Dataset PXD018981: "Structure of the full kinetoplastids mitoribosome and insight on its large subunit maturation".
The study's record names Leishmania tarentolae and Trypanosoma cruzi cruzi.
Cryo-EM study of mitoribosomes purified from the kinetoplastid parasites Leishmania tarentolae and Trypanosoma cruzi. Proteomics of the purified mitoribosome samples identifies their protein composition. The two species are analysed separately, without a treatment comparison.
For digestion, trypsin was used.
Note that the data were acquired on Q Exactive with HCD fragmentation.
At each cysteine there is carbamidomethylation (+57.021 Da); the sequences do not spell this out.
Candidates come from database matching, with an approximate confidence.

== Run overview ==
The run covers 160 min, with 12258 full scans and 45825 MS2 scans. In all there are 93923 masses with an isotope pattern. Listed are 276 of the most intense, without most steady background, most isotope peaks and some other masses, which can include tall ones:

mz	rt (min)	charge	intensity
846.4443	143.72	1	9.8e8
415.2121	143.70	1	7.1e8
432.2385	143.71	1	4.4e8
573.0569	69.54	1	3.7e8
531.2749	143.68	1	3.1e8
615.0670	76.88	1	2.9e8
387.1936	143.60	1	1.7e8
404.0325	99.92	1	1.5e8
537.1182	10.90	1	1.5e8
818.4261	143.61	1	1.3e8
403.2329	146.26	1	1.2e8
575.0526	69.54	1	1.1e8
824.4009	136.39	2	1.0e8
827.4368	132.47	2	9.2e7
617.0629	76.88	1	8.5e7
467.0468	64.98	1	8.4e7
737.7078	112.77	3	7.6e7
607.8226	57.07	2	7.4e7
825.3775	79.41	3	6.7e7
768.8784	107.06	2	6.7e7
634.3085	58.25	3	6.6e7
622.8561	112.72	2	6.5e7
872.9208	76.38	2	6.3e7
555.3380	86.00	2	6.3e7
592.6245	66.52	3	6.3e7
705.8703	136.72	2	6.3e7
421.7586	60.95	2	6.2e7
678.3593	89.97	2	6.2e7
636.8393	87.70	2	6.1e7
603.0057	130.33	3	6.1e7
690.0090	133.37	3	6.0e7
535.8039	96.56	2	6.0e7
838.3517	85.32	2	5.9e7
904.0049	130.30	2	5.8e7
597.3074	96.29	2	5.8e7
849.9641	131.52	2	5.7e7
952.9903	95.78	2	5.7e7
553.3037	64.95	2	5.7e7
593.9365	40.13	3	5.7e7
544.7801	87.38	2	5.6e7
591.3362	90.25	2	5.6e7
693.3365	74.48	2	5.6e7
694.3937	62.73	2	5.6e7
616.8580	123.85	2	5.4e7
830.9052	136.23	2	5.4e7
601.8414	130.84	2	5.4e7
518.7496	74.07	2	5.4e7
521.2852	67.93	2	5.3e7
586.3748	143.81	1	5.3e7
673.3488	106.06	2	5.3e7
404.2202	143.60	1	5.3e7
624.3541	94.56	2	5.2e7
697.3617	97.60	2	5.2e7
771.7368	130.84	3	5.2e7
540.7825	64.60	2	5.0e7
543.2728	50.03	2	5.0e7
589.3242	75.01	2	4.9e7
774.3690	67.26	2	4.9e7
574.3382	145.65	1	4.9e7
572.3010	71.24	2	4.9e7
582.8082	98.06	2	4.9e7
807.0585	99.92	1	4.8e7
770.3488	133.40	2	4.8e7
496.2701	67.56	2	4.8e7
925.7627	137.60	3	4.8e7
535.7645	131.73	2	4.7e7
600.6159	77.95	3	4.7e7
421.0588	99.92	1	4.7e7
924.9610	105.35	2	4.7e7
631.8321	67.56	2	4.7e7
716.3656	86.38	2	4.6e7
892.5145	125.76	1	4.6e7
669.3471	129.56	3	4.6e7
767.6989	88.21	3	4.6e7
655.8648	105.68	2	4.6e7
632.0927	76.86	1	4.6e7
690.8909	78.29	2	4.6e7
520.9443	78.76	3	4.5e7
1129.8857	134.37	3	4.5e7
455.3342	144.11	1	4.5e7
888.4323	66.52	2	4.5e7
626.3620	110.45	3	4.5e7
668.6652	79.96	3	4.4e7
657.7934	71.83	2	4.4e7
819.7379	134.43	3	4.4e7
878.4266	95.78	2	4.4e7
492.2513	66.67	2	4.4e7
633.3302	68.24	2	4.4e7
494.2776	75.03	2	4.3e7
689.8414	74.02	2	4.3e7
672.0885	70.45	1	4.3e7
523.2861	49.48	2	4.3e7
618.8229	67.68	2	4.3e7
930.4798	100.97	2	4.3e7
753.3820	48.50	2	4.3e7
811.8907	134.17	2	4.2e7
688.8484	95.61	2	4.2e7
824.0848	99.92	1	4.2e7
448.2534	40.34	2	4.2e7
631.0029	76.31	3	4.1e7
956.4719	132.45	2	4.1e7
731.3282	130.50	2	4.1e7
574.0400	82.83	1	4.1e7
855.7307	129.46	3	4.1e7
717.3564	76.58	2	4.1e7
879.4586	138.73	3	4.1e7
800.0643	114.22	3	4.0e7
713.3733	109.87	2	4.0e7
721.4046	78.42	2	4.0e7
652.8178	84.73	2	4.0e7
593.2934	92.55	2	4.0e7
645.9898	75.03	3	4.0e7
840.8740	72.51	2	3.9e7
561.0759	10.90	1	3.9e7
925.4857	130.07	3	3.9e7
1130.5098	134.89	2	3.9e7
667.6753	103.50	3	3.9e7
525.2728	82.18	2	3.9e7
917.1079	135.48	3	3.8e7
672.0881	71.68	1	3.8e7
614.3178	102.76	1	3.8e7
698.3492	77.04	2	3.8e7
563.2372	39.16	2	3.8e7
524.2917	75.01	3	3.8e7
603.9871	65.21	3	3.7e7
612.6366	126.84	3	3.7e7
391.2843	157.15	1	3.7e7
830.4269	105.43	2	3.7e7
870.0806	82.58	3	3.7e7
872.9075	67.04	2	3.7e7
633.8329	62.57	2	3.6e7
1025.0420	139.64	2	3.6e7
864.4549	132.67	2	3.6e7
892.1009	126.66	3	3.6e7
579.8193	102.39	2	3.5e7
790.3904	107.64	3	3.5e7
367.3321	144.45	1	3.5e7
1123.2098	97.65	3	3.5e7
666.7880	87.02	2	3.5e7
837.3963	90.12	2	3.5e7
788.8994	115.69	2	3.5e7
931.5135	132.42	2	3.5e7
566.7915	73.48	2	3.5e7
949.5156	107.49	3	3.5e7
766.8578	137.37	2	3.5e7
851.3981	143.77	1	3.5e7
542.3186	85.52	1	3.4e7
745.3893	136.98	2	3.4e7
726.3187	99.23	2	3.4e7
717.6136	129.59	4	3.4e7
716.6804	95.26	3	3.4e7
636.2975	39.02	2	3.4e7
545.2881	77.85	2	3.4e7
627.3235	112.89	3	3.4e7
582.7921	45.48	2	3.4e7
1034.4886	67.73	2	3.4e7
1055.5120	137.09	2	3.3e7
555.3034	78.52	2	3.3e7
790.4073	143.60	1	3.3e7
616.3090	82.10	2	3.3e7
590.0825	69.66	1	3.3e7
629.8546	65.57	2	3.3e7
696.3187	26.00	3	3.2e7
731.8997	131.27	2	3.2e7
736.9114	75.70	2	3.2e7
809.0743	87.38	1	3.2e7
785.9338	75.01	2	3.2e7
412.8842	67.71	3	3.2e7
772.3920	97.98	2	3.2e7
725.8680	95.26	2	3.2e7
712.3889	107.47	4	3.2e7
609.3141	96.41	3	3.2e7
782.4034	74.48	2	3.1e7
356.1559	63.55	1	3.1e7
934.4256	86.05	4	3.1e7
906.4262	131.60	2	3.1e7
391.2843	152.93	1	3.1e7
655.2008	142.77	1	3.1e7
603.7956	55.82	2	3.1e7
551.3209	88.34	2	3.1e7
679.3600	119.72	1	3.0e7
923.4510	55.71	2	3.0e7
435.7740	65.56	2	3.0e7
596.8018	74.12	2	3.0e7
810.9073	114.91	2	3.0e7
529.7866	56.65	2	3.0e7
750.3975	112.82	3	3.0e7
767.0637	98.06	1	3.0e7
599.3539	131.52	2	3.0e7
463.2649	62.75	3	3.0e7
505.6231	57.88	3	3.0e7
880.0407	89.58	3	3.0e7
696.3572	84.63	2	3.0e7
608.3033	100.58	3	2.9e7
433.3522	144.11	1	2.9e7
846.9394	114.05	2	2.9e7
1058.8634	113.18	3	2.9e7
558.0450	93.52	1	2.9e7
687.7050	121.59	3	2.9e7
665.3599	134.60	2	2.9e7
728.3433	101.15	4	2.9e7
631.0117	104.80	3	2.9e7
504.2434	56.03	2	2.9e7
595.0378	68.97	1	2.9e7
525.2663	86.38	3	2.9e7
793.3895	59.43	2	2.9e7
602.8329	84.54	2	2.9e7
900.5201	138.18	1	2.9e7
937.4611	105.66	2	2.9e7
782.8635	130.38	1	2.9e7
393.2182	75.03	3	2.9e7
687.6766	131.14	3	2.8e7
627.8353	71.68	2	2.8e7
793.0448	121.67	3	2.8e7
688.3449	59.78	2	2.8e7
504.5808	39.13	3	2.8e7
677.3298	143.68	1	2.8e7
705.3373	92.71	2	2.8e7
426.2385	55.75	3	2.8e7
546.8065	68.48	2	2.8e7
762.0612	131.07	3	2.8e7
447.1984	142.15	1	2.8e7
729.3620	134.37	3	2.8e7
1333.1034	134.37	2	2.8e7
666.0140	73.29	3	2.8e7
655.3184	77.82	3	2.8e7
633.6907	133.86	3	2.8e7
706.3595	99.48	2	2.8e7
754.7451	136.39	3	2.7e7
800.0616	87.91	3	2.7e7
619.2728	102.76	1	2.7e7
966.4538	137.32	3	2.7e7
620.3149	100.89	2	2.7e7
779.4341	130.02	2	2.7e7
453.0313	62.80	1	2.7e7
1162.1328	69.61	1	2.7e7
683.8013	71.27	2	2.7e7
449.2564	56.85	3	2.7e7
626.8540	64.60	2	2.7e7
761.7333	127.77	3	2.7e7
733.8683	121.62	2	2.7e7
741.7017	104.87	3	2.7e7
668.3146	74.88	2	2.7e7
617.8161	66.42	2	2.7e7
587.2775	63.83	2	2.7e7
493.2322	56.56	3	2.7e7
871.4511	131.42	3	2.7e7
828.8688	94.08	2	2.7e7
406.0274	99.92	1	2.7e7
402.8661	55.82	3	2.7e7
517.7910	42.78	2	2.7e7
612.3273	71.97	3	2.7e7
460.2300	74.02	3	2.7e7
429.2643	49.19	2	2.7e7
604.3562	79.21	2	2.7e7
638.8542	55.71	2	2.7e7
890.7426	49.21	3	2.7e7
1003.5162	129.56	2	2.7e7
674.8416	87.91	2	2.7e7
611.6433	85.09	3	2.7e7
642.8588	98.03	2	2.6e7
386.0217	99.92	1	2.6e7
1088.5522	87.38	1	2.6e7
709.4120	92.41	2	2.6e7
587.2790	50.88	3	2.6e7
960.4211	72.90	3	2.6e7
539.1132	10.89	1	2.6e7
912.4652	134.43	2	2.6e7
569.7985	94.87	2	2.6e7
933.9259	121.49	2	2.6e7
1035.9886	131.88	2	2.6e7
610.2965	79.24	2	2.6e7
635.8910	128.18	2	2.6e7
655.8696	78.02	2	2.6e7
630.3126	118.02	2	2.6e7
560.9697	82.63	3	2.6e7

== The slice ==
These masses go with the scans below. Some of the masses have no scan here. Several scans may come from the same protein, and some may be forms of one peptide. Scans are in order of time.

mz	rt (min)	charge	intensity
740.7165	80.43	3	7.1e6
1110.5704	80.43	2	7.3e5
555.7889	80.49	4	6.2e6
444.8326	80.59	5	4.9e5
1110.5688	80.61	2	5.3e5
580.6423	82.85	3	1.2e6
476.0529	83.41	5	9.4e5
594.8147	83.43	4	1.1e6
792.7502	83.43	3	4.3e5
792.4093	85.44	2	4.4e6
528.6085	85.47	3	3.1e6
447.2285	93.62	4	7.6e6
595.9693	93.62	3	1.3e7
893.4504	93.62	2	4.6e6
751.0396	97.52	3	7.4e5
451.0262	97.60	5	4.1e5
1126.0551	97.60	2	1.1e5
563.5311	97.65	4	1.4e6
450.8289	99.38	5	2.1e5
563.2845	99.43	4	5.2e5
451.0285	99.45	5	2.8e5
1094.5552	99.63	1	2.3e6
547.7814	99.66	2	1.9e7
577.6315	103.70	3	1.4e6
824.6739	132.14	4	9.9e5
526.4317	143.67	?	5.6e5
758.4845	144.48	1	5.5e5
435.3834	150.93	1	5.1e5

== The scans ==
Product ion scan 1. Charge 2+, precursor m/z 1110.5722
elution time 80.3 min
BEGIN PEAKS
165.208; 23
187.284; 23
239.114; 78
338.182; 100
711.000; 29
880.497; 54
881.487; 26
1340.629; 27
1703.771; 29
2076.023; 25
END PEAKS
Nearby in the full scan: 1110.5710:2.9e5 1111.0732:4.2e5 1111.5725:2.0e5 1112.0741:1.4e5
Assignments:
239.11 b2+
338.18 b3+
880.50 y7+
1340.63 b12+
First choice: THVLEDNTVSMIPKHELEK
Assignment confidence: tentative, 60%
Protein: Uncharacterized protein (LtaPh_1507700, A0A640KDV4), if the peptide is right

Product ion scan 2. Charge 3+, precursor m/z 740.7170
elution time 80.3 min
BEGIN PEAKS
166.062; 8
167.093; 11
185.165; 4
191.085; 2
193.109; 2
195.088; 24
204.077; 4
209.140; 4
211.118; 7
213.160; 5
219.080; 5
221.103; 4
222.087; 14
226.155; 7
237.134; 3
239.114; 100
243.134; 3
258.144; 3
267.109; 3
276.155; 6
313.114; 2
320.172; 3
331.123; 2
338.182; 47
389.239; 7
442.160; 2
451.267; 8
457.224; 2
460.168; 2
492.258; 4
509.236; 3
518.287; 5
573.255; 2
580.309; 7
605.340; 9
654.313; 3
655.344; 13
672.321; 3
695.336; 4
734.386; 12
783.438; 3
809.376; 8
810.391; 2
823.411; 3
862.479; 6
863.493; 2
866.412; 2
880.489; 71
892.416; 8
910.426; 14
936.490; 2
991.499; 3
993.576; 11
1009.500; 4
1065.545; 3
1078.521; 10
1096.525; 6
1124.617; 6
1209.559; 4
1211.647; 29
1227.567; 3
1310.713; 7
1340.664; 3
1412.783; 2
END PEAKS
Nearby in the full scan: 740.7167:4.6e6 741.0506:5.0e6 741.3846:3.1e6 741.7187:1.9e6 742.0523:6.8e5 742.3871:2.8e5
Assignments:
185.17 internal-VL-CO
191.09 internal-SM-CO
209.14 internal-HV-CO
211.12 a2+
213.16 internal-VL
219.08 internal-SM
221.10 b2-H2O+
226.16 internal-PK
237.13 internal-HV
239.11 b2+
243.13 internal-LE
258.14 y2-H2O+
267.11 internal-HE
276.16 y2+
313.11 internal-DNT-H2O
320.17 b3-H2O+
331.12 internal-DNT
338.18 b3+
389.24 y3+
451.27 b4+
460.17 internal-EDNT
492.26 internal-PKHE
509.24 internal-HELE
518.29 y4+
580.31 b5+
605.34 internal-PKHEL
655.34 y5+
695.34 b6+
734.39 internal-PKHELE
783.44 y6+
809.38 b7+
862.48 y7-H2O+
880.49 y7+
892.42 b8-H2O+
910.43 b8+
993.58 y8+
1009.50 b9+
1078.52 b10-H2O+
1096.53 b10+
1124.62 y9+
1209.56 b11-H2O+
1211.65 y10+
1227.57 b11+
1310.71 y11+
1340.66 b12+
First choice: THVLEDNTVSMIPKHELEK
Assignment confidence: confident, 99%
Protein: Uncharacterized protein (LtaPh_1507700, A0A640KDV4)

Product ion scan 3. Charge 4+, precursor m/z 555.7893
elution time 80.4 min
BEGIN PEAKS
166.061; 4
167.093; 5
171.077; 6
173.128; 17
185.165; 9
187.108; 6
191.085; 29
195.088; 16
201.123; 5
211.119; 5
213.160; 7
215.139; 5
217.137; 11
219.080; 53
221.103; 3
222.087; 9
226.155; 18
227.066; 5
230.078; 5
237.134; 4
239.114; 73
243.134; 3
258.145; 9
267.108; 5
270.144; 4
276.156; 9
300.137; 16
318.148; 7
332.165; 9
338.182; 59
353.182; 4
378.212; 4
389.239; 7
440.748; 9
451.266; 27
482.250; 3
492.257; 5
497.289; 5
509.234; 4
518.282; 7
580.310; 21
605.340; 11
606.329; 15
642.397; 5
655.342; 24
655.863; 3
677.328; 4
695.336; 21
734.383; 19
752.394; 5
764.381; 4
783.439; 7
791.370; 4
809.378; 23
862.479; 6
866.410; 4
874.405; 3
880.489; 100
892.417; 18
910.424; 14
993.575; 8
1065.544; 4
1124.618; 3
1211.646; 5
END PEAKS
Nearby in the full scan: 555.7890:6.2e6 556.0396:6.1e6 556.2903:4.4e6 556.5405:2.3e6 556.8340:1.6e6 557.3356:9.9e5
Same neutral mass as scan 2, at another charge and at about the same time. The peaks in common include that scan's y3+, y4+, y5+, y6+, y7+, y8+, y9+ and y10+.
Assignments:
173.13 internal-TV-CO
185.17 internal-VL-CO
187.11 internal-VS
191.09 internal-SM-CO
201.12 internal-TV
211.12 a2+
213.16 internal-VL
215.14 internal-LE-CO
219.08 internal-SM
221.10 b2-H2O+
226.16 internal-PK
230.08 internal-DN
237.13 internal-HV
239.11 b2+
243.13 internal-LE
258.15 y2-H2O+
267.11 internal-HE
276.16 y2+
300.14 internal-VSM-H2O
318.15 internal-VSM
332.17 internal-SMI
338.18 b3+
389.24 y3+
440.75 y7++
451.27 b4+
492.26 internal-PKHE
497.29 y8++
509.23 internal-HELE
518.28 y4+
580.31 b5+
605.34 internal-PKHEL
606.33 y10++
655.34 y5+
655.86 y11++
677.33 b6-H2O+
695.34 b6+
734.38 internal-PKHELE
783.44 y6+
791.37 b7-H2O+
809.38 b7+
862.48 y7-H2O+
880.49 y7+
892.42 b8-H2O+
910.42 b8+
993.58 y8+
1124.62 y9+
1211.65 y10+
First choice: THVLEDNTVSMIPKHELEK
Assignment confidence: confident, 99%
Protein: Uncharacterized protein (LtaPh_1507700, A0A640KDV4)

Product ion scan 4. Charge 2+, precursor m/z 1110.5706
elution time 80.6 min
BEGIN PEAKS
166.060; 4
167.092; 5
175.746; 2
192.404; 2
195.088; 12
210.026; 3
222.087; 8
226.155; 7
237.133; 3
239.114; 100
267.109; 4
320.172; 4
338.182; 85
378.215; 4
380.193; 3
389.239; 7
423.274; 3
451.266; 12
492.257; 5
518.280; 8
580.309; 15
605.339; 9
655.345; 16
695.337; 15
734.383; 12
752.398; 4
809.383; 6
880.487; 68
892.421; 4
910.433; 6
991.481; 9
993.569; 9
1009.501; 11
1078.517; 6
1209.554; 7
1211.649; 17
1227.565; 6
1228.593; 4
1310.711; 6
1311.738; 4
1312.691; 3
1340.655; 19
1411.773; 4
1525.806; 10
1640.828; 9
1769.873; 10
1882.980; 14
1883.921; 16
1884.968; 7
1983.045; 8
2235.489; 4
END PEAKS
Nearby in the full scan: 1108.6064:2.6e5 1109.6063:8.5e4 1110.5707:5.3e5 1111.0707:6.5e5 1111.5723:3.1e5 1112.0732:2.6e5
Same neutral mass as scan 3, at another charge and at about the same time. Shared peaks include that scan's b7+, b8+, y3+, y4+, y5+, y7+, y8+ and y10+.
Assignments:
226.16 internal-PK
237.13 internal-HV
239.11 b2+
267.11 internal-HE
320.17 b3-H2O+
338.18 b3+
380.19 internal-HEL
389.24 y3+
423.27 a4+
451.27 b4+
492.26 internal-PKHE
518.28 y4+
580.31 b5+
605.34 internal-PKHEL
655.35 y5+
695.34 b6+
734.38 internal-PKHELE
809.38 b7+
880.49 y7+
892.42 b8-H2O+
910.43 b8+
991.48 b9-H2O+
993.57 y8+
1009.50 b9+
1078.52 b10-H2O+
1209.55 b11-H2O+
1211.65 y10+
1227.57 b11+
1310.71 y11+
1340.66 b12+
1411.77 y12+
1525.81 y13+
1640.83 y14+
1769.87 y15+
1882.98 y16+
First choice: THVLEDNTVSMIPKHELEK
Assignment confidence: confident, 99%
Protein: Uncharacterized protein (LtaPh_1507700, A0A640KDV4)

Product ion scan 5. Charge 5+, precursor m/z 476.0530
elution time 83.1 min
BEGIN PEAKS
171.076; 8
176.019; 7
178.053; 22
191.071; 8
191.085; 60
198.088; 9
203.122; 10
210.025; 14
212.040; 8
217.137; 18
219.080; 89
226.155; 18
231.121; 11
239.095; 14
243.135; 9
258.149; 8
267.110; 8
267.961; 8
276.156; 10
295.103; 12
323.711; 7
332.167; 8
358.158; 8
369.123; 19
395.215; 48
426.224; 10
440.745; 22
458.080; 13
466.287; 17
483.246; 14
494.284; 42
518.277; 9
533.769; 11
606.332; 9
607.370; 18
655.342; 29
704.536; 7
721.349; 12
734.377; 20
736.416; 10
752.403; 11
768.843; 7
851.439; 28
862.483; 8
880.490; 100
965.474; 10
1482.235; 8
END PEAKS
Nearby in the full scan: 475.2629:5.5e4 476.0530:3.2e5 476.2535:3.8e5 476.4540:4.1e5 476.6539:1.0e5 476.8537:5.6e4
Against scan 2, the neutral mass is about 156.10 Da heavier. Shared peaks include scan 2's y2+, y4+, y5+ and y7+. Shifted by that mass: that scan's b2+ to 395.22 (b3+ here), b3+ to 494.28 (b4+ here), b4+ to 607.37 (b5+ here), b5+ to 736.42 (b6+ here), b6+ to 851.44 (b7+ here).
Assignments:
191.09 internal-SM-CO
219.08 internal-SM
226.16 internal-PK
243.14 internal-LE
258.15 y2-H2O+
267.11 internal-HE
276.16 y2+
332.17 internal-SMI
395.22 b3+
426.22 b7++
440.75 y7++
466.29 a4+
483.25 b8++
494.28 b4+
518.28 y4+
533.77 b9++
606.33 y10++
607.37 b5+
655.34 y5+
736.42 b6+
851.44 b7+
862.48 y7-H2O+
880.49 y7+
965.47 b8+
First choice: RTHVLEDNTVSMIPKHELEK
Assignment confidence: confident, 99%
Protein: Uncharacterized protein (LtaPh_1507700, A0A640KDV4)

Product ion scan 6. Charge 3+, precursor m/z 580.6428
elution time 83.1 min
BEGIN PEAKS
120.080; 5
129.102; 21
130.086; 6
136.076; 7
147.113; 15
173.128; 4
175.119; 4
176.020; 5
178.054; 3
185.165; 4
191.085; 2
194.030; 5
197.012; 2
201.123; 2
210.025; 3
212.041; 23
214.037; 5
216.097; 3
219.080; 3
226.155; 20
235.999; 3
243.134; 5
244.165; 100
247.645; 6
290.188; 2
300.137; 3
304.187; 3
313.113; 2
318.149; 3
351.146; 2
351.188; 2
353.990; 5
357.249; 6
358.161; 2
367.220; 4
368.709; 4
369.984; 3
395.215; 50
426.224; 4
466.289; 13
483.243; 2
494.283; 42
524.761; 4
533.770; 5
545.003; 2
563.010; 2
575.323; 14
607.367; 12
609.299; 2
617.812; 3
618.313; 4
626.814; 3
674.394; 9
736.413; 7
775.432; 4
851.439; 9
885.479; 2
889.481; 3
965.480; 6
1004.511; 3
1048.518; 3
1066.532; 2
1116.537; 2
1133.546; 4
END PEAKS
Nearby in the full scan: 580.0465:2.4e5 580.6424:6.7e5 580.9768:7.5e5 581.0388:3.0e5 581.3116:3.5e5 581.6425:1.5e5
Compared with scan 5, this peptide measures about 636.32 Da lighter. Recurring here: that scan's b4+, b5+, b6+, b7+, b7++, b8+, b8++ and b9++. Shifted by that mass: scan 5's y7+ to 244.17 (y2+ here).
Assignments:
129.10 y1-H2O+
130.09 y1-NH3+
147.11 y1+
173.13 internal-TV-CO
191.09 internal-SM-CO
201.12 internal-TV
216.10 internal-NT
219.08 internal-SM
226.16 y2-H2O+
243.13 internal-LE
244.17 y2+
247.65 b4++
300.14 internal-VSM-H2O
304.19 b5++
318.15 internal-VSM
357.25 y3+
358.16 internal-LED
367.22 a3+
368.71 b6++
395.22 b3+
426.22 b7++
466.29 a4+
483.24 b8++
494.28 b4+
524.76 b9-H2O++
533.77 b9++
575.32 y5+
607.37 b5+
617.81 b11-H2O++
618.31 b11-NH3++
626.81 b11++
674.39 y6+
736.41 b6+
775.43 y7+
851.44 b7+
889.48 y8+
965.48 b8+
1004.51 y9+
1048.52 b9-H2O+
1066.53 b9+
1116.54 y10-NH3+
1133.55 y10+
First choice: RTHVLEDNTVSMIPK
Assignment confidence: confident, 99%
Protein: Uncharacterized protein (LtaPh_1507700, A0A640KDV4)

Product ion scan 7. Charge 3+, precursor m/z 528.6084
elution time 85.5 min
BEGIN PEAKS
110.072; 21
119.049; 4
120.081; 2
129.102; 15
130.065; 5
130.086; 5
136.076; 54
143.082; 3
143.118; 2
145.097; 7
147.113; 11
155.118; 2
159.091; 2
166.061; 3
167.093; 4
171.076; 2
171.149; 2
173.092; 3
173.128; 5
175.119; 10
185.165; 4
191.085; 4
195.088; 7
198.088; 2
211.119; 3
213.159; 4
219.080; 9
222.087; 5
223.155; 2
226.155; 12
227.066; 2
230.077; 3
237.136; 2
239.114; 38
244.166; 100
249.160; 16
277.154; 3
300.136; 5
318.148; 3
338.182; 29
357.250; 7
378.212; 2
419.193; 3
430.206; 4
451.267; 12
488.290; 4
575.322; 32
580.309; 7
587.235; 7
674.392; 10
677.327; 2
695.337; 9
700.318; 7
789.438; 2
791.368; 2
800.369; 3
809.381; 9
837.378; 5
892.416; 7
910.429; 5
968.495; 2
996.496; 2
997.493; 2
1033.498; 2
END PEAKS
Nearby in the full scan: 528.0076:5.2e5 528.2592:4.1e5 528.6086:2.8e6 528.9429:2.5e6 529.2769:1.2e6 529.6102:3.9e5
Compared with scan 6, this peptide measures about 156.10 Da lighter. The peaks in common include scan 6's y1+, y2+, y3+, y5+ and y6+. Moved by the same mass: that scan's b3+ to 239.11 (b2+ here), b4+ to 338.18 (b3+ here), b5+ to 451.27 (b4+ here), b6+ to 580.31 (b5+ here), b7+ to 695.34 (b6+ here).
Assignments:
110.07 imm(H)
129.10 y1-H2O+
130.09 y1-NH3+
147.11 y1+
185.17 internal-VL-CO
191.09 internal-SM-CO
211.12 a2+
213.16 internal-VL
219.08 internal-SM
226.16 y2-H2O+
230.08 internal-DN
237.14 internal-HV
239.11 b2+
244.17 y2+
300.14 internal-VSM-H2O
318.15 internal-VSM
338.18 b3+
357.25 y3+
419.19 internal-TVSM
451.27 b4+
488.29 y4+
575.32 y5+
580.31 b5+
674.39 y6+
677.33 b6-H2O+
695.34 b6+
791.37 b7-H2O+
809.38 b7+
892.42 b8-H2O+
910.43 b8+
First choice: THVLEDNTVSMIPK
Assignment confidence: confident, 99%
Protein: Uncharacterized protein (LtaPh_1507700, A0A640KDV4)

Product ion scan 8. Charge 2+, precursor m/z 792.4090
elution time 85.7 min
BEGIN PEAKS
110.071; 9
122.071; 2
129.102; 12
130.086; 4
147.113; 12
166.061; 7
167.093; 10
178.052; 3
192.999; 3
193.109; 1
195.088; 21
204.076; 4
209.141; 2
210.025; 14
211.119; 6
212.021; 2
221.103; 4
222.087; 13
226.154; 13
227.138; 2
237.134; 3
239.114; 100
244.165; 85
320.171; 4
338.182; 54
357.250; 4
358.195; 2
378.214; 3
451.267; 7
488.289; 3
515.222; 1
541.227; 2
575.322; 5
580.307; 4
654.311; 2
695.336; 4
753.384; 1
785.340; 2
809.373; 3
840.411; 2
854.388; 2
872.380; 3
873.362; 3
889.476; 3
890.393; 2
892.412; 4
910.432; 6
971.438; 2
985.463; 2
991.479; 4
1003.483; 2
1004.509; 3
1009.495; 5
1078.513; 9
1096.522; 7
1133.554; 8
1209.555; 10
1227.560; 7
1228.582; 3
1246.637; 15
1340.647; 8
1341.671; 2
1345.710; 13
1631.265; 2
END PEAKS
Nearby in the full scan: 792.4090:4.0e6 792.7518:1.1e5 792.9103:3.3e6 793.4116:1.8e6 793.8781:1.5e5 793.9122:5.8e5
Same neutral mass as scan 7, at another charge and at about the same time. Recurring here: that scan's b6+, b7+, b8+, y1+, y2+, y3+, y4+ and y5+.
Assignments:
110.07 imm(H)
129.10 y1-H2O+
130.09 y1-NH3+
147.11 y1+
209.14 internal-HV-CO
211.12 a2+
221.10 b2-H2O+
226.15 y2-H2O+
227.14 y2-NH3+
237.13 internal-HV
239.11 b2+
244.17 y2+
320.17 b3-H2O+
338.18 b3+
357.25 y3+
451.27 b4+
488.29 y4+
575.32 y5+
580.31 b5+
695.34 b6+
809.37 b7+
889.48 y8+
892.41 b8-H2O+
910.43 b8+
991.48 b9-H2O+
1004.51 y9+
1009.50 b9+
1078.51 b10-H2O+
1096.52 b10+
1133.55 y10+
1209.56 b11-H2O+
1227.56 b11+
1246.64 y11+
1340.65 b12+
1345.71 y12+
First choice: THVLEDNTVSMIPK
Assignment confidence: confident, 99%
Protein: Uncharacterized protein (LtaPh_1507700, A0A640KDV4)

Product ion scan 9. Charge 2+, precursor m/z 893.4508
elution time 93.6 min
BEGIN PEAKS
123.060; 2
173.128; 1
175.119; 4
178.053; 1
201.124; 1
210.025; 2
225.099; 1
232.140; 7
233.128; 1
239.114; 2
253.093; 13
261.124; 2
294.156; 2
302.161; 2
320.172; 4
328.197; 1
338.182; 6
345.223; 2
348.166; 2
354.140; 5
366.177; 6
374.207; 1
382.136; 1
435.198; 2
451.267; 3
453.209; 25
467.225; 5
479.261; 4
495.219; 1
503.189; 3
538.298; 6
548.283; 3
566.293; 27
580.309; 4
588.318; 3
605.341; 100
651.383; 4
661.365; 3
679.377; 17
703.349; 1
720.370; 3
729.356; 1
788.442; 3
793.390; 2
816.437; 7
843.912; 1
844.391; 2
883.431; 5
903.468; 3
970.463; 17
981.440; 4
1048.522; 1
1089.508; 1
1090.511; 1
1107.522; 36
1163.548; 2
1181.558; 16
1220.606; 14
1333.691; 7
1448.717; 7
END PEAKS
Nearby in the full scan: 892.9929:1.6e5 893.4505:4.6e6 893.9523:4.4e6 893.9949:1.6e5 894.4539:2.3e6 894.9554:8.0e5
Assignments:
173.13 a2+
175.12 y1+
201.12 b2+
225.10 internal-HS
232.14 y2+
233.13 internal-PY-CO
239.11 internal-TH
253.09 internal-HD
261.12 internal-PY
320.17 b3-H2O+
328.20 y3-NH3+
338.18 b3+
345.22 y3+
354.14 internal-THD
366.18 internal-HDL
374.21 internal-PYI
435.20 b4-H2O+
451.27 internal-LIHS
453.21 b4+
467.23 internal-THDL
479.26 internal-HDLI
503.19 internal-HSYD
538.30 a5+
548.28 b5-H2O+
566.29 b5+
588.32 y5-NH3+
605.34 y5+
651.38 a6+
661.37 b6-H2O+
679.38 b6+
720.37 y6+
788.44 a7+
793.39 y13++
816.44 b7+
843.91 y14++
883.43 y7+
903.47 b8+
970.46 y8+
1048.52 b9-H2O+
1089.51 y9-H2O+
1090.51 y9-H2O+ isotope
1107.52 y9+
1163.55 b10-H2O+
1181.56 b10+
1220.61 y10+
1333.69 y11+
1448.72 y12+
First choice: VTHDLIHSYDPYIGR
Assignment confidence: confident, 99%
Protein: Uncharacterized protein (LtaPh_1507700, A0A640KDV4)

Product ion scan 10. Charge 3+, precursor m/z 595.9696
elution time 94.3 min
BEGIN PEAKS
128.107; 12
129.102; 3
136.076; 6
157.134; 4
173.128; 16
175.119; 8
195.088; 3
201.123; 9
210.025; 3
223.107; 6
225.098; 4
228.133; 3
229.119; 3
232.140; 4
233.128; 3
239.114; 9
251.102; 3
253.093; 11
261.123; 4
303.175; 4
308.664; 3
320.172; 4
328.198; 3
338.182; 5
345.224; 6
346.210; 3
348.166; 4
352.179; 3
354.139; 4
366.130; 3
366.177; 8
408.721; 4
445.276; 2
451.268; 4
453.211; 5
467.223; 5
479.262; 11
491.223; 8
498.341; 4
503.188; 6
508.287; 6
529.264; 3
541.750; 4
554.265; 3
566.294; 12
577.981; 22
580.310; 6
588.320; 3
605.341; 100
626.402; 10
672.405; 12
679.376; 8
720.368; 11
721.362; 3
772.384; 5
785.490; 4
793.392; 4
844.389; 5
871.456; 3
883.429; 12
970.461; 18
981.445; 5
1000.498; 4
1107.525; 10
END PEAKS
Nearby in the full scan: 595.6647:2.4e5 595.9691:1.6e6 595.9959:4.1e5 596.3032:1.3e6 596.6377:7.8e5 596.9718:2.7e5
Same neutral mass as scan 9, in a different charge state. The peaks in common include scan 9's y2+, y3+, y5+, y6+, y7+, y8+, y9+ and y13++.
Assignments:
136.08 imm(Y)
173.13 a2+
175.12 y1+
201.12 b2+
223.11 internal-SY-CO
225.10 internal-HS
229.12 internal-DL
232.14 y2+
233.13 internal-PY-CO
239.11 internal-TH
251.10 internal-SY
253.09 internal-HD
261.12 internal-PY
303.18 y5++
320.17 b3-H2O+
328.20 y3-NH3+
338.18 b3+
345.22 y3+
354.14 internal-THD
366.13 internal-SYD
366.18 internal-HDL
408.72 b7++
451.27 internal-LIHS
453.21 b4+
467.22 internal-THDL
479.26 internal-HDLI
503.19 internal-HSYD
508.29 y4+
529.26 y13+++
554.27 y9++
566.29 b5+
588.32 y5-NH3+
605.34 y5+
679.38 b6+
720.37 y6+
793.39 y13++
883.43 y7+
970.46 y8+
1107.53 y9+
First choice: VTHDLIHSYDPYIGR
Assignment confidence: confident, 99%
Protein: Uncharacterized protein (LtaPh_1507700, A0A640KDV4)

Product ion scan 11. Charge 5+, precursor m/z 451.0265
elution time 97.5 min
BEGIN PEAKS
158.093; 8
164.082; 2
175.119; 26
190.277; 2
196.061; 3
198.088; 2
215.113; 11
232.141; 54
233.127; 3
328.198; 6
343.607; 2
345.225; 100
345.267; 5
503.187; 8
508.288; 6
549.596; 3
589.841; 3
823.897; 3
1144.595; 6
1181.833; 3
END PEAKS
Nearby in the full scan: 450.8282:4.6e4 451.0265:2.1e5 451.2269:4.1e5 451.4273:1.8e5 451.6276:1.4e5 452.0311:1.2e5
Against scan 9, the neutral mass is about 465.21 Da heavier. Recurring here: that scan's y1+, y2+ and y3+. Moved by the same mass: scan 9's b6+ to 1144.60 (b10+ here).
Assignments:
158.09 y1-NH3+
175.12 y1+
215.11 y2-NH3+
232.14 y2+
328.20 y3-NH3+
345.23 y3+
503.19 internal-HSYD
508.29 y4+
549.60 b14+++
1144.60 b10+
First choice: N(deam)GHRVTHDLIHSYDPYIGR
Assignment confidence: tentative, 60%
Protein: Uncharacterized protein (LtaPh_1507700, A0A640KDV4), if the peptide is right

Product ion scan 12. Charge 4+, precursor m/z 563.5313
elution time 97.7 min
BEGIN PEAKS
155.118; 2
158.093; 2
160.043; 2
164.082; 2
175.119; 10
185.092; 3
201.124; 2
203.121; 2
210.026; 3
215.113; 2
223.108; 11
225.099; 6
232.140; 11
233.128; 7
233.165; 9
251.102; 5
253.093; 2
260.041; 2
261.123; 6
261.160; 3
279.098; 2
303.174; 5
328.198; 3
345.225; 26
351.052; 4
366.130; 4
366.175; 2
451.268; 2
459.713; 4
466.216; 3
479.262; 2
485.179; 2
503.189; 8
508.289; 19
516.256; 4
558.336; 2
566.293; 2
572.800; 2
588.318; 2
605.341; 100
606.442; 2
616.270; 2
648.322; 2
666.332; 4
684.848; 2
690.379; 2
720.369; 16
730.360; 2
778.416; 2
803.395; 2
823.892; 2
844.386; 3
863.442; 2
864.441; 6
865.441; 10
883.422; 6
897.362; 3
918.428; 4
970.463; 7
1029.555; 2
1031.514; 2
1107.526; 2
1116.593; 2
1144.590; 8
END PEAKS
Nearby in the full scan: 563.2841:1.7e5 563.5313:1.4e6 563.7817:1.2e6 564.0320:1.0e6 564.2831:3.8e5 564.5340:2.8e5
Relative to scan 9, the neutral mass is about 465.21 Da heavier. Shared peaks include that scan's y1+, y2+, y3+, y5+, y6+, y7+, y8+ and y9+. Shifted by that mass: scan 9's b2+ to 666.33 (b6+ here), b3+ to 803.40 (b7+ here), b4+ to 918.43 (b8+ here), b5+ to 1031.51 (b9+ here), b6+ to 1144.59 (b10+ here).
Assignments:
158.09 y1-NH3+
175.12 y1+
201.12 internal-VT
215.11 y2-NH3+
223.11 internal-SY-CO
225.10 b4-NH3++
232.14 y2+
233.13 internal-PY-CO
251.10 internal-SY
253.09 internal-HD
261.12 internal-PY
279.10 internal-YD
303.17 y5++
328.20 y3-NH3+
345.23 y3+
366.13 internal-SYD
366.18 internal-HDL
451.27 internal-LIHS
459.71 b8++
466.22 b4+
479.26 internal-HDLI
503.19 internal-HSYD
508.29 y4+
516.26 b9++
572.80 b10++
588.32 y5-NH3+
605.34 y5+
648.32 b6-H2O+
666.33 b6+
684.85 b12++
720.37 y6+
803.40 b7+
823.89 b14++
883.42 y7+
918.43 b8+
970.46 y8+
1031.51 b9+
1107.53 y9+
1116.59 a10+
1144.59 b10+
First choice: N(deam)GHRVTHDLIHSYDPYIGR
Assignment confidence: fairly confident, 95%
Protein: Uncharacterized protein (LtaPh_1507700, A0A640KDV4)

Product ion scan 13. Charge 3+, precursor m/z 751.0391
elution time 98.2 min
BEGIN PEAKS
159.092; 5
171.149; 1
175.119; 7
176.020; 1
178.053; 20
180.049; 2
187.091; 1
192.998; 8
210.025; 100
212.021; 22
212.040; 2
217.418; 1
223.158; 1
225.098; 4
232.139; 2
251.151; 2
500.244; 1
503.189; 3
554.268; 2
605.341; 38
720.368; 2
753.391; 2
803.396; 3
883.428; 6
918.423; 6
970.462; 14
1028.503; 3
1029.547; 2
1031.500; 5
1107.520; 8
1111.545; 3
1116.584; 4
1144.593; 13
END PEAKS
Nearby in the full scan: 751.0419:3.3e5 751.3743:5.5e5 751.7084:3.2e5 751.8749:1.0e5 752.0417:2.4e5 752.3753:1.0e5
Same neutral mass as scan 12, in a different charge state. Recurring here: scan 12's b10+, y1+, y2+, y5+, y6+, y7+, y8+ and y9+.
Assignments:
175.12 y1+
225.10 b4-NH3++
232.14 y2+
503.19 internal-HSYD
554.27 y9++
605.34 y5+
720.37 y6+
803.40 b7+
883.43 y7+
918.42 b8+
970.46 y8+
1031.50 b9+
1107.52 y9+
1116.58 a10+
1144.59 b10+
First choice: N(deam)GHRVTHDLIHSYDPYIGR
Assignment confidence: fairly confident, 90%
Protein: Uncharacterized protein (LtaPh_1507700, A0A640KDV4)

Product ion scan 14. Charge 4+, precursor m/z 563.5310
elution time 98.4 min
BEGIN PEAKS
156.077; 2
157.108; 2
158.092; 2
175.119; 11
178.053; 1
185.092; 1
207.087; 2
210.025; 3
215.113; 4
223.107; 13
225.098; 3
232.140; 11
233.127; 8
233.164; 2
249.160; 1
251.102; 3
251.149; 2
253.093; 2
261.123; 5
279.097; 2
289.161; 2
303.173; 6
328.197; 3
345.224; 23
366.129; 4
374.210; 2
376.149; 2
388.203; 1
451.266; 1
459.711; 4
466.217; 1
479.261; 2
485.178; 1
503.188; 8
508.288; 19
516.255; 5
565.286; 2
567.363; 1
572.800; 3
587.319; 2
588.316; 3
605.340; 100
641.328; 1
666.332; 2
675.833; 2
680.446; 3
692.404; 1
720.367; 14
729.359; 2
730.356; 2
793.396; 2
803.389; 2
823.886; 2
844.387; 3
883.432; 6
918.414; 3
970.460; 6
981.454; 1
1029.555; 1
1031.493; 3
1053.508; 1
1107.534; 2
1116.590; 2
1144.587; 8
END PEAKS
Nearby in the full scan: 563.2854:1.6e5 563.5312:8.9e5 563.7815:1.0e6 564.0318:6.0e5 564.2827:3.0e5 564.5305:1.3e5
The same neutral mass as scan 13, at another charge and at about the same time. Recurring here: that scan's b10+, y1+, y2+, y5+, y6+, y7+, y8+ and y9+.
Assignments:
156.08 b4+++
157.11 y1-H2O+
158.09 y1-NH3+
175.12 y1+
215.11 y2-NH3+
223.11 internal-SY-CO
225.10 b4-NH3++
232.14 y2+
233.13 internal-PY-CO
251.10 internal-SY
251.15 internal-IH
253.09 internal-HD
261.12 internal-PY
279.10 internal-YD
303.17 y5++
328.20 y3-NH3+
345.22 y3+
366.13 internal-SYD
374.21 internal-PYI
376.15 internal-YDP
451.27 internal-LIHS
459.71 b8++
466.22 b4+
479.26 internal-HDLI
503.19 internal-HSYD
508.29 y4+
516.26 b9++
565.29 b5+
572.80 b10++
588.32 y5-NH3+
605.34 y5+
641.33 b11++
666.33 b6+
675.83 b12-H2O++
720.37 y6+
793.40 y13++
803.39 b7+
823.89 b14++
883.43 y7+
918.41 b8+
970.46 y8+
1031.49 b9+
1107.53 y9+
1116.59 a10+
1144.59 b10+
First choice: N(deam)GHRVTHDLIHSYDPYIGR
Assignment confidence: fairly confident, 95%
Protein: Uncharacterized protein (LtaPh_1507700, A0A640KDV4)

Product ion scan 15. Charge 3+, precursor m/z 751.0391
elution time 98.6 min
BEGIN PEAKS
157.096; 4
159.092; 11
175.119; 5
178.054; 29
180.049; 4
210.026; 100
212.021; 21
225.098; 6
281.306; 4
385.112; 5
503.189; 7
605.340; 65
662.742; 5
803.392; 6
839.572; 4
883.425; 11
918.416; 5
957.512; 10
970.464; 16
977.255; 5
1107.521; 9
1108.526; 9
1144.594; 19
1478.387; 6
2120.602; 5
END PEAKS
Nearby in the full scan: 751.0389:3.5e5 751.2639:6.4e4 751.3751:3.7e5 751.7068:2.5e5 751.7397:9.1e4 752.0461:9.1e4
The same precursor as scan 13 and at about the same time. Shared peaks include that scan's b7+, b8+, b10+, y1+, y5+, y7+, y8+ and y9+.
Assignments:
175.12 y1+
225.10 b4-NH3++
503.19 internal-HSYD
605.34 y5+
803.39 b7+
883.43 y7+
918.42 b8+
970.46 y8+
1107.52 y9+
1108.53 y9+ isotope
1144.59 b10+
First choice: N(deam)GHRVTHDLIHSYDPYIGR
Assignment confidence: fairly confident, 85%
Protein: Uncharacterized protein (LtaPh_1507700, A0A640KDV4)

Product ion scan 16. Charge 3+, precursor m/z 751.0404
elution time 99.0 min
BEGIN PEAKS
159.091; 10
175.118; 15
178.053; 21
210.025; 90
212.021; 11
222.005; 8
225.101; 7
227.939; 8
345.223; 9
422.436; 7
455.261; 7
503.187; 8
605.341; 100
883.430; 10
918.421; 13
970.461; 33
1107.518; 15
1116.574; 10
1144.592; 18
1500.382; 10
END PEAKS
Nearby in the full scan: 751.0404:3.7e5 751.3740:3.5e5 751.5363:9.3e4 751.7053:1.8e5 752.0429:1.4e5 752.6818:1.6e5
The same neutral mass as scan 12, in a different charge state. The peaks in common include that scan's b8+, b10+, y1+, y3+, y5+, y7+, y8+ and y9+.
Assignments:
175.12 y1+
225.10 b4-NH3++
345.22 y3+
503.19 internal-HSYD
605.34 y5+
883.43 y7+
918.42 b8+
970.46 y8+
1107.52 y9+
1144.59 b10+
First choice: N(deam)GHRVTHDLIHSYDPYIGR
Assignment confidence: fairly confident, 90%
Protein: Uncharacterized protein (LtaPh_1507700, A0A640KDV4)

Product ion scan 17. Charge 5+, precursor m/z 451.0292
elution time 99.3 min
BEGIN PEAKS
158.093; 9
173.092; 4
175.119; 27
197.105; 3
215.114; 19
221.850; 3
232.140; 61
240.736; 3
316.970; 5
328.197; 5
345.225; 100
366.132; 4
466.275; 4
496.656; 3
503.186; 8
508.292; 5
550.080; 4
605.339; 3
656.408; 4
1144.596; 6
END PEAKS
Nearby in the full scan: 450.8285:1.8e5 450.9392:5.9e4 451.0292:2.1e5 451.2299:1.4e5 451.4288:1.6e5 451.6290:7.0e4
Assignments:
158.09 y1-NH3+
175.12 y1+
215.11 y2-NH3+
232.14 y2+
328.20 y3-NH3+
345.23 y3+
366.13 internal-SYD
503.19 internal-HSYD
508.29 y4+
605.34 y5+
First choice: NGHRVTHDLIHSYDPYIGR via the M+1 peak
Assignment confidence: tentative, 60%
Close rivals: N(deam)GHRVTHDLIHSYDPYIGR - doubtful, 30%
Deamidation and a 13C precursor both add about 1 Da.
Protein: Uncharacterized protein (LtaPh_1507700, A0A640KDV4)

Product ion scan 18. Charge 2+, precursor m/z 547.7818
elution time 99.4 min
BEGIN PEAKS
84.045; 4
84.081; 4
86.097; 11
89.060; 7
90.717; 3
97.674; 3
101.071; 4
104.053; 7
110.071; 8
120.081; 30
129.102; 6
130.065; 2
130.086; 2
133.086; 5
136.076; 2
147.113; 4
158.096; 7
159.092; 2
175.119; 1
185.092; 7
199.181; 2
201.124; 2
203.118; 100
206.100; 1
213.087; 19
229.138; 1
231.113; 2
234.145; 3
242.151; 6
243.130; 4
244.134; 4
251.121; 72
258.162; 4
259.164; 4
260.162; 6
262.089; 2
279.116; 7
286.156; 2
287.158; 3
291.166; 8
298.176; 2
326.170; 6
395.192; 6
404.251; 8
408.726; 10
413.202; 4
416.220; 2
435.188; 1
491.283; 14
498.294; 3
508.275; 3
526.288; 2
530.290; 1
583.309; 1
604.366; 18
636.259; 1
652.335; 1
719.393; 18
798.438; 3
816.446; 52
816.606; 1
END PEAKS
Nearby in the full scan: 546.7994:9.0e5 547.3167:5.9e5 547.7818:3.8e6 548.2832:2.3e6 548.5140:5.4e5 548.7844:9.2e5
Assignments:
84.08 imm(K-NH3)
86.10 imm(L/I)
104.05 imm(M)
120.08 imm(F)
129.10 y1-H2O+
130.09 y1-NH3+
147.11 y1+
185.09 internal-PD-CO
201.12 internal-IS
213.09 internal-PD
234.15 y2+
251.12 a2+
279.12 b2+
291.17 y3+
326.17 internal-PDI
404.25 y4+
408.73 y8++
413.20 internal-PDIS
491.28 y5+
526.29 internal-PDISL
583.31 internal-PDISLG
604.37 y6+
719.39 y7+
798.44 y8-H2O+
816.45 y8+
First choice: FMPDISLGSK
Assignment confidence: confident, 99%
Protein: Uncharacterized protein (LtaPh_1507700, A0A640KDV4)

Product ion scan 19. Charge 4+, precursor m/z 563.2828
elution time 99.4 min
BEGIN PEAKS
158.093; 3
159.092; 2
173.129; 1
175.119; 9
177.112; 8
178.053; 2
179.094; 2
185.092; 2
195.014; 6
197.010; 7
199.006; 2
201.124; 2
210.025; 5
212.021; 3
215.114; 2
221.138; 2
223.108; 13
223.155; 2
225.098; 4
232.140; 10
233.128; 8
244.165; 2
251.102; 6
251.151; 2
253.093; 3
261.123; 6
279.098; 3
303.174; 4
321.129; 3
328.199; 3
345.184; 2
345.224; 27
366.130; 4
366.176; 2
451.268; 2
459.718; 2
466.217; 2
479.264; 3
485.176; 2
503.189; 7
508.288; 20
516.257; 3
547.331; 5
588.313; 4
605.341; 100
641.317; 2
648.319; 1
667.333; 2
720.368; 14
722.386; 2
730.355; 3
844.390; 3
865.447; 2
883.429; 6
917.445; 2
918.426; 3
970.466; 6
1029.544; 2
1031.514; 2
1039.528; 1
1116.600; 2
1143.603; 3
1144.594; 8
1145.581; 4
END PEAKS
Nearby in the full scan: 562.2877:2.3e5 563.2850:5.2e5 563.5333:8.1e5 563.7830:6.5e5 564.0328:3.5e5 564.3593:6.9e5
Relative to scan 14, this peptide measures about 0.99 Da lighter. Recurring here: scan 14's y2+, y3+, y4+, y5+, y5++, y6+, y7+ and y8+. Shifted by that mass: that scan's b10+ to 1143.60.
Assignments:
158.09 y1-NH3+
173.13 internal-VT-CO
175.12 y1+
201.12 internal-VT
215.11 y2-NH3+
223.11 internal-SY-CO
223.16 internal-IH-CO
225.10 internal-HS
232.14 y2+
233.13 internal-PY-CO
251.10 internal-SY
251.15 internal-IH
253.09 internal-HD
261.12 internal-PY
279.10 internal-YD
303.17 y5++
328.20 y3-NH3+
345.22 y3+
366.13 internal-SYD
366.18 internal-HDL
451.27 internal-LIHS
479.26 internal-HDLI
503.19 internal-HSYD
508.29 y4+
588.31 y5-NH3+
605.34 y5+
648.32 b6-NH3+
720.37 y6+
883.43 y7+
970.47 y8+
1031.51 y17-NH3++
1143.60 b10+
First choice: NGHRVTHDLIHSYDPYIGR
Assignment confidence: confident, 99%
Protein: Uncharacterized protein (LtaPh_1507700, A0A640KDV4)

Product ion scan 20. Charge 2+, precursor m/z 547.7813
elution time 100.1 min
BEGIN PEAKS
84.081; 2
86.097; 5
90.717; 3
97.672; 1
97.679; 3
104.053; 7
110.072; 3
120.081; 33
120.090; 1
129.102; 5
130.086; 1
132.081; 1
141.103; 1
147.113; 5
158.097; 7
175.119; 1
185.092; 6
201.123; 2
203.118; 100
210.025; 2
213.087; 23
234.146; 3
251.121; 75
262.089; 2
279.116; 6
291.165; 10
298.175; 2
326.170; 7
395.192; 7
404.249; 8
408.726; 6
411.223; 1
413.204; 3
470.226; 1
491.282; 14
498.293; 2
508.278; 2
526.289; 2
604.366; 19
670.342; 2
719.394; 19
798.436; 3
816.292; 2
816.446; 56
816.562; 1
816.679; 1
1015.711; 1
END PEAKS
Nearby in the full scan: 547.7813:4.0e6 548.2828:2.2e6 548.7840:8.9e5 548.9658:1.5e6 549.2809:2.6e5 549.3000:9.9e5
Same precursor as scan 18. The peaks in common include that scan's y2+, y3+, y4+, y5+, y6+, y7+, y8+ and y8++.
Assignments:
84.08 imm(K-NH3)
86.10 imm(L/I)
104.05 imm(M)
120.08 imm(F)
129.10 y1-H2O+
130.09 y1-NH3+
147.11 y1+
185.09 internal-PD-CO
201.12 internal-IS
213.09 internal-PD
234.15 y2+
251.12 a2+
279.12 b2+
291.17 y3+
326.17 internal-PDI
404.25 y4+
408.73 y8++
413.20 internal-PDIS
491.28 y5+
526.29 internal-PDISL
604.37 y6+
719.39 y7+
798.44 y8-H2O+
816.45 y8+
First choice: FMPDISLGSK
Assignment confidence: confident, 99%
Protein: Uncharacterized protein (LtaPh_1507700, A0A640KDV4)

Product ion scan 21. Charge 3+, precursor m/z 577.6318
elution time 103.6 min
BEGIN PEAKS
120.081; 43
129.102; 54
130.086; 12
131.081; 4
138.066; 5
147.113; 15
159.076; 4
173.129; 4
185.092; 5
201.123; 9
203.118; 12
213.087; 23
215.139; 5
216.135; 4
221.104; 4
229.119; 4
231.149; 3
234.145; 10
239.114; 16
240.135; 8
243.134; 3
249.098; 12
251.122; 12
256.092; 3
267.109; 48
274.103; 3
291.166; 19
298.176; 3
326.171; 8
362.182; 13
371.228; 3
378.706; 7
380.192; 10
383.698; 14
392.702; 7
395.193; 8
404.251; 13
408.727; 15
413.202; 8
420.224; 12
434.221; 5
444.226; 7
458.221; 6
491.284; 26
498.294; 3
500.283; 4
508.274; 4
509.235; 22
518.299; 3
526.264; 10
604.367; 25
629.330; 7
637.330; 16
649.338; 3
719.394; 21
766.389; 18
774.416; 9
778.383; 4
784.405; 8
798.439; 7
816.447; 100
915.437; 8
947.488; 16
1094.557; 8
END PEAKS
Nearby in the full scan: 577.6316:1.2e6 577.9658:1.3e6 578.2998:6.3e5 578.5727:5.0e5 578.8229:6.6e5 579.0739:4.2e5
Relative to scan 18, this peptide measures about 636.32 Da heavier. The peaks in common include that scan's y2+, y3+, y4+, y5+, y6+, y7+, y8+ and y8++. Shifted by that mass: that scan's b2+ to 915.44 (b7+ here).
Assignments:
120.08 imm(F)
129.10 y1-H2O+
130.09 y1-NH3+
147.11 y1+
173.13 internal-IS-CO
185.09 internal-PD-CO
201.12 internal-IS
213.09 internal-PD
215.14 internal-EL-CO
216.14 y2-H2O+
229.12 internal-DI
234.15 y2+
239.11 a2+
243.13 internal-EL
249.10 b2-H2O+
267.11 b2+
291.17 y3+
326.17 internal-PDI
362.18 b3-H2O+
371.23 internal-LEK
380.19 b3+
383.70 b6-H2O++
392.70 b6++
404.25 y4+
408.73 y8++
413.20 internal-PDIS
458.22 b7++
491.28 y5+
509.24 b4+
518.30 internal-LEKF
604.37 y6+
637.33 b5+
719.39 y7+
766.39 b6-H2O+
784.41 b6+
798.44 y8-H2O+
816.45 y8+
915.44 b7+
947.49 y9+
1094.56 y10+
First choice: HELEKFMPDISLGSK
Assignment confidence: confident, 99%
Protein: Uncharacterized protein (LtaPh_1507700, A0A640KDV4)

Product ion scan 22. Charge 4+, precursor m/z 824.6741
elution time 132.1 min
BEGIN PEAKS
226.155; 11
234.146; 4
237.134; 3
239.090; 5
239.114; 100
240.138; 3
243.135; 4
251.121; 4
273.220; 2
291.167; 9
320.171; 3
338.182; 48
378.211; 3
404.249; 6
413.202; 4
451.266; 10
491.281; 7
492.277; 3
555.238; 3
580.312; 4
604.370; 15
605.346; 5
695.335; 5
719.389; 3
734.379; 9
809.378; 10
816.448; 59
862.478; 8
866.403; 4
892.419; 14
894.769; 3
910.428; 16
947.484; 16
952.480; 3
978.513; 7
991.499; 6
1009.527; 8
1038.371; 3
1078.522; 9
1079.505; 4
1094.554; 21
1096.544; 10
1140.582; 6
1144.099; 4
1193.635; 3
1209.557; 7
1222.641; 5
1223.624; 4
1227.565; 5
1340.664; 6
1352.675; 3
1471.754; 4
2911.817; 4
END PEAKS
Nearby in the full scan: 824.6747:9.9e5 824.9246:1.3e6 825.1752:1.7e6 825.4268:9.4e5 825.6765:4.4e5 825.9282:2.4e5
Relative to scan 2, this peptide measures about 1075.54 Da heavier. The peaks in common include scan 2's b4+, b5+, b6+, b7+, b8+, b10+, b11+ and b12+.
Assignments:
226.16 internal-PK
234.15 y2+
237.13 internal-HV
239.11 b2+
243.14 internal-LE
291.17 y3+
320.17 b3-H2O+
338.18 b3+
404.25 y4+
413.20 internal-PDIS
451.27 b4+
491.28 y5+
580.31 b5+
604.37 y6+
695.34 b6+
719.39 y7+
734.38 internal-PKHELE
809.38 b7+
816.45 y8+
892.42 b8-H2O+
910.43 b8+
947.48 y9+
978.51 y17++
991.50 b9-H2O+
1078.52 b10-H2O+
1079.51 b10-NH3+
1094.55 y10+
1096.54 b10+
1144.10 y20++
1193.64 y21++
1209.56 b11-H2O+
1222.64 y11+
1227.57 b11+
1340.66 b12+
First choice: THVLEDNTVSMIPKHELEKFMPDISLGSK
Assignment confidence: confident, 99%
Protein: Uncharacterized protein (LtaPh_1507700, A0A640KDV4)

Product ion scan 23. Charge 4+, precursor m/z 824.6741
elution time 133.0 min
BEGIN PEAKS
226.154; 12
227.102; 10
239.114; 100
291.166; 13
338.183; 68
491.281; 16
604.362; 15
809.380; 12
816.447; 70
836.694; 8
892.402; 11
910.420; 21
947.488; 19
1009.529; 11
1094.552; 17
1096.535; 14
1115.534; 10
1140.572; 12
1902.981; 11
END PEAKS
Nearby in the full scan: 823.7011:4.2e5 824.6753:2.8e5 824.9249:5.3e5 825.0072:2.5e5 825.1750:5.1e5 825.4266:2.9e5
The same precursor as scan 22. The peaks in common include scan 22's b8+, b10+, y3+, y5+, y6+, y8+, y9+ and y10+.
Assignments:
226.15 internal-PK
239.11 b2+
291.17 y3+
338.18 b3+
491.28 y5+
604.36 y6+
809.38 b7+
816.45 y8+
892.40 b8-H2O+
910.42 b8+
947.49 y9+
1094.55 y10+
1096.54 b10+
First choice: THVLEDNTVSMIPKHELEKFMPDISLGSK
Assignment confidence: fairly confident, 90%
Protein: Uncharacterized protein (LtaPh_1507700, A0A640KDV4)

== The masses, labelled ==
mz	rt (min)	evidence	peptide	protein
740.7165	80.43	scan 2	THVLEDNTVSMIPKHELEK	Uncharacterized protein (A0A640KDV4)
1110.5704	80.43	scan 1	THVLEDNTVSMIPKHELEK (uncertain)	Uncharacterized protein (A0A640KDV4), if the peptide is right
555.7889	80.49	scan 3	THVLEDNTVSMIPKHELEK	Uncharacterized protein (A0A640KDV4)
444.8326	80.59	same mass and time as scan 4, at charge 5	THVLEDNTVSMIPKHELEK	Uncharacterized protein (A0A640KDV4)
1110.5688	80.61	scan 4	THVLEDNTVSMIPKHELEK	Uncharacterized protein (A0A640KDV4)
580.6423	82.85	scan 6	RTHVLEDNTVSMIPK	Uncharacterized protein (A0A640KDV4)
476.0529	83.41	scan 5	RTHVLEDNTVSMIPKHELEK	Uncharacterized protein (A0A640KDV4)
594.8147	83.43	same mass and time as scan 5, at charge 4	RTHVLEDNTVSMIPKHELEK	Uncharacterized protein (A0A640KDV4)
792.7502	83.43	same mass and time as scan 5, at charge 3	RTHVLEDNTVSMIPKHELEK	Uncharacterized protein (A0A640KDV4)
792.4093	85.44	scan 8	THVLEDNTVSMIPK	Uncharacterized protein (A0A640KDV4)
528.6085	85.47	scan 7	THVLEDNTVSMIPK	Uncharacterized protein (A0A640KDV4)
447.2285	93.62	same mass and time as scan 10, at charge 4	VTHDLIHSYDPYIGR	Uncharacterized protein (A0A640KDV4)
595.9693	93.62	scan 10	VTHDLIHSYDPYIGR	Uncharacterized protein (A0A640KDV4)
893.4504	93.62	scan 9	VTHDLIHSYDPYIGR	Uncharacterized protein (A0A640KDV4)
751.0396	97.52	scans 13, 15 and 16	N(deam)GHRVTHDLIHSYDPYIGR	Uncharacterized protein (A0A640KDV4)
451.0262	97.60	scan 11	N(deam)GHRVTHDLIHSYDPYIGR (uncertain)	Uncharacterized protein (A0A640KDV4), if the peptide is right
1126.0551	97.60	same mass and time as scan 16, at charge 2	N(deam)GHRVTHDLIHSYDPYIGR	Uncharacterized protein (A0A640KDV4)
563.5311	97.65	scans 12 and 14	N(deam)GHRVTHDLIHSYDPYIGR	Uncharacterized protein (A0A640KDV4)
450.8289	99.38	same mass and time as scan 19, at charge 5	NGHRVTHDLIHSYDPYIGR	Uncharacterized protein (A0A640KDV4)
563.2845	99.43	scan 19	NGHRVTHDLIHSYDPYIGR	Uncharacterized protein (A0A640KDV4)
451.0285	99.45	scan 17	NGHRVTHDLIHSYDPYIGR via the M+1 peak (uncertain)	Uncharacterized protein (A0A640KDV4)
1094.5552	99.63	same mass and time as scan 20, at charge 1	FMPDISLGSK	Uncharacterized protein (A0A640KDV4)
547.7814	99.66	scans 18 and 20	FMPDISLGSK	Uncharacterized protein (A0A640KDV4)
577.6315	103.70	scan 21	HELEKFMPDISLGSK	Uncharacterized protein (A0A640KDV4)
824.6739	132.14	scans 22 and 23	THVLEDNTVSMIPKHELEKFMPDISLGSK	Uncharacterized protein (A0A640KDV4)
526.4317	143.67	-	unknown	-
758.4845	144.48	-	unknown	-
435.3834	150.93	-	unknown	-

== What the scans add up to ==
- Scans 2, 3, 4, 5, 6, 7, 8, 9, 10, 12, 13, 14, 15, 16, 17, 18, 19, 20, 21, 22 and 23: 9 peptides of Uncharacterized protein (LtaPh_1507700, A0A640KDV4). These scans cover residues 71-100 and 113-131 of its 655 residues. Scans 1 and 11 may belong here too.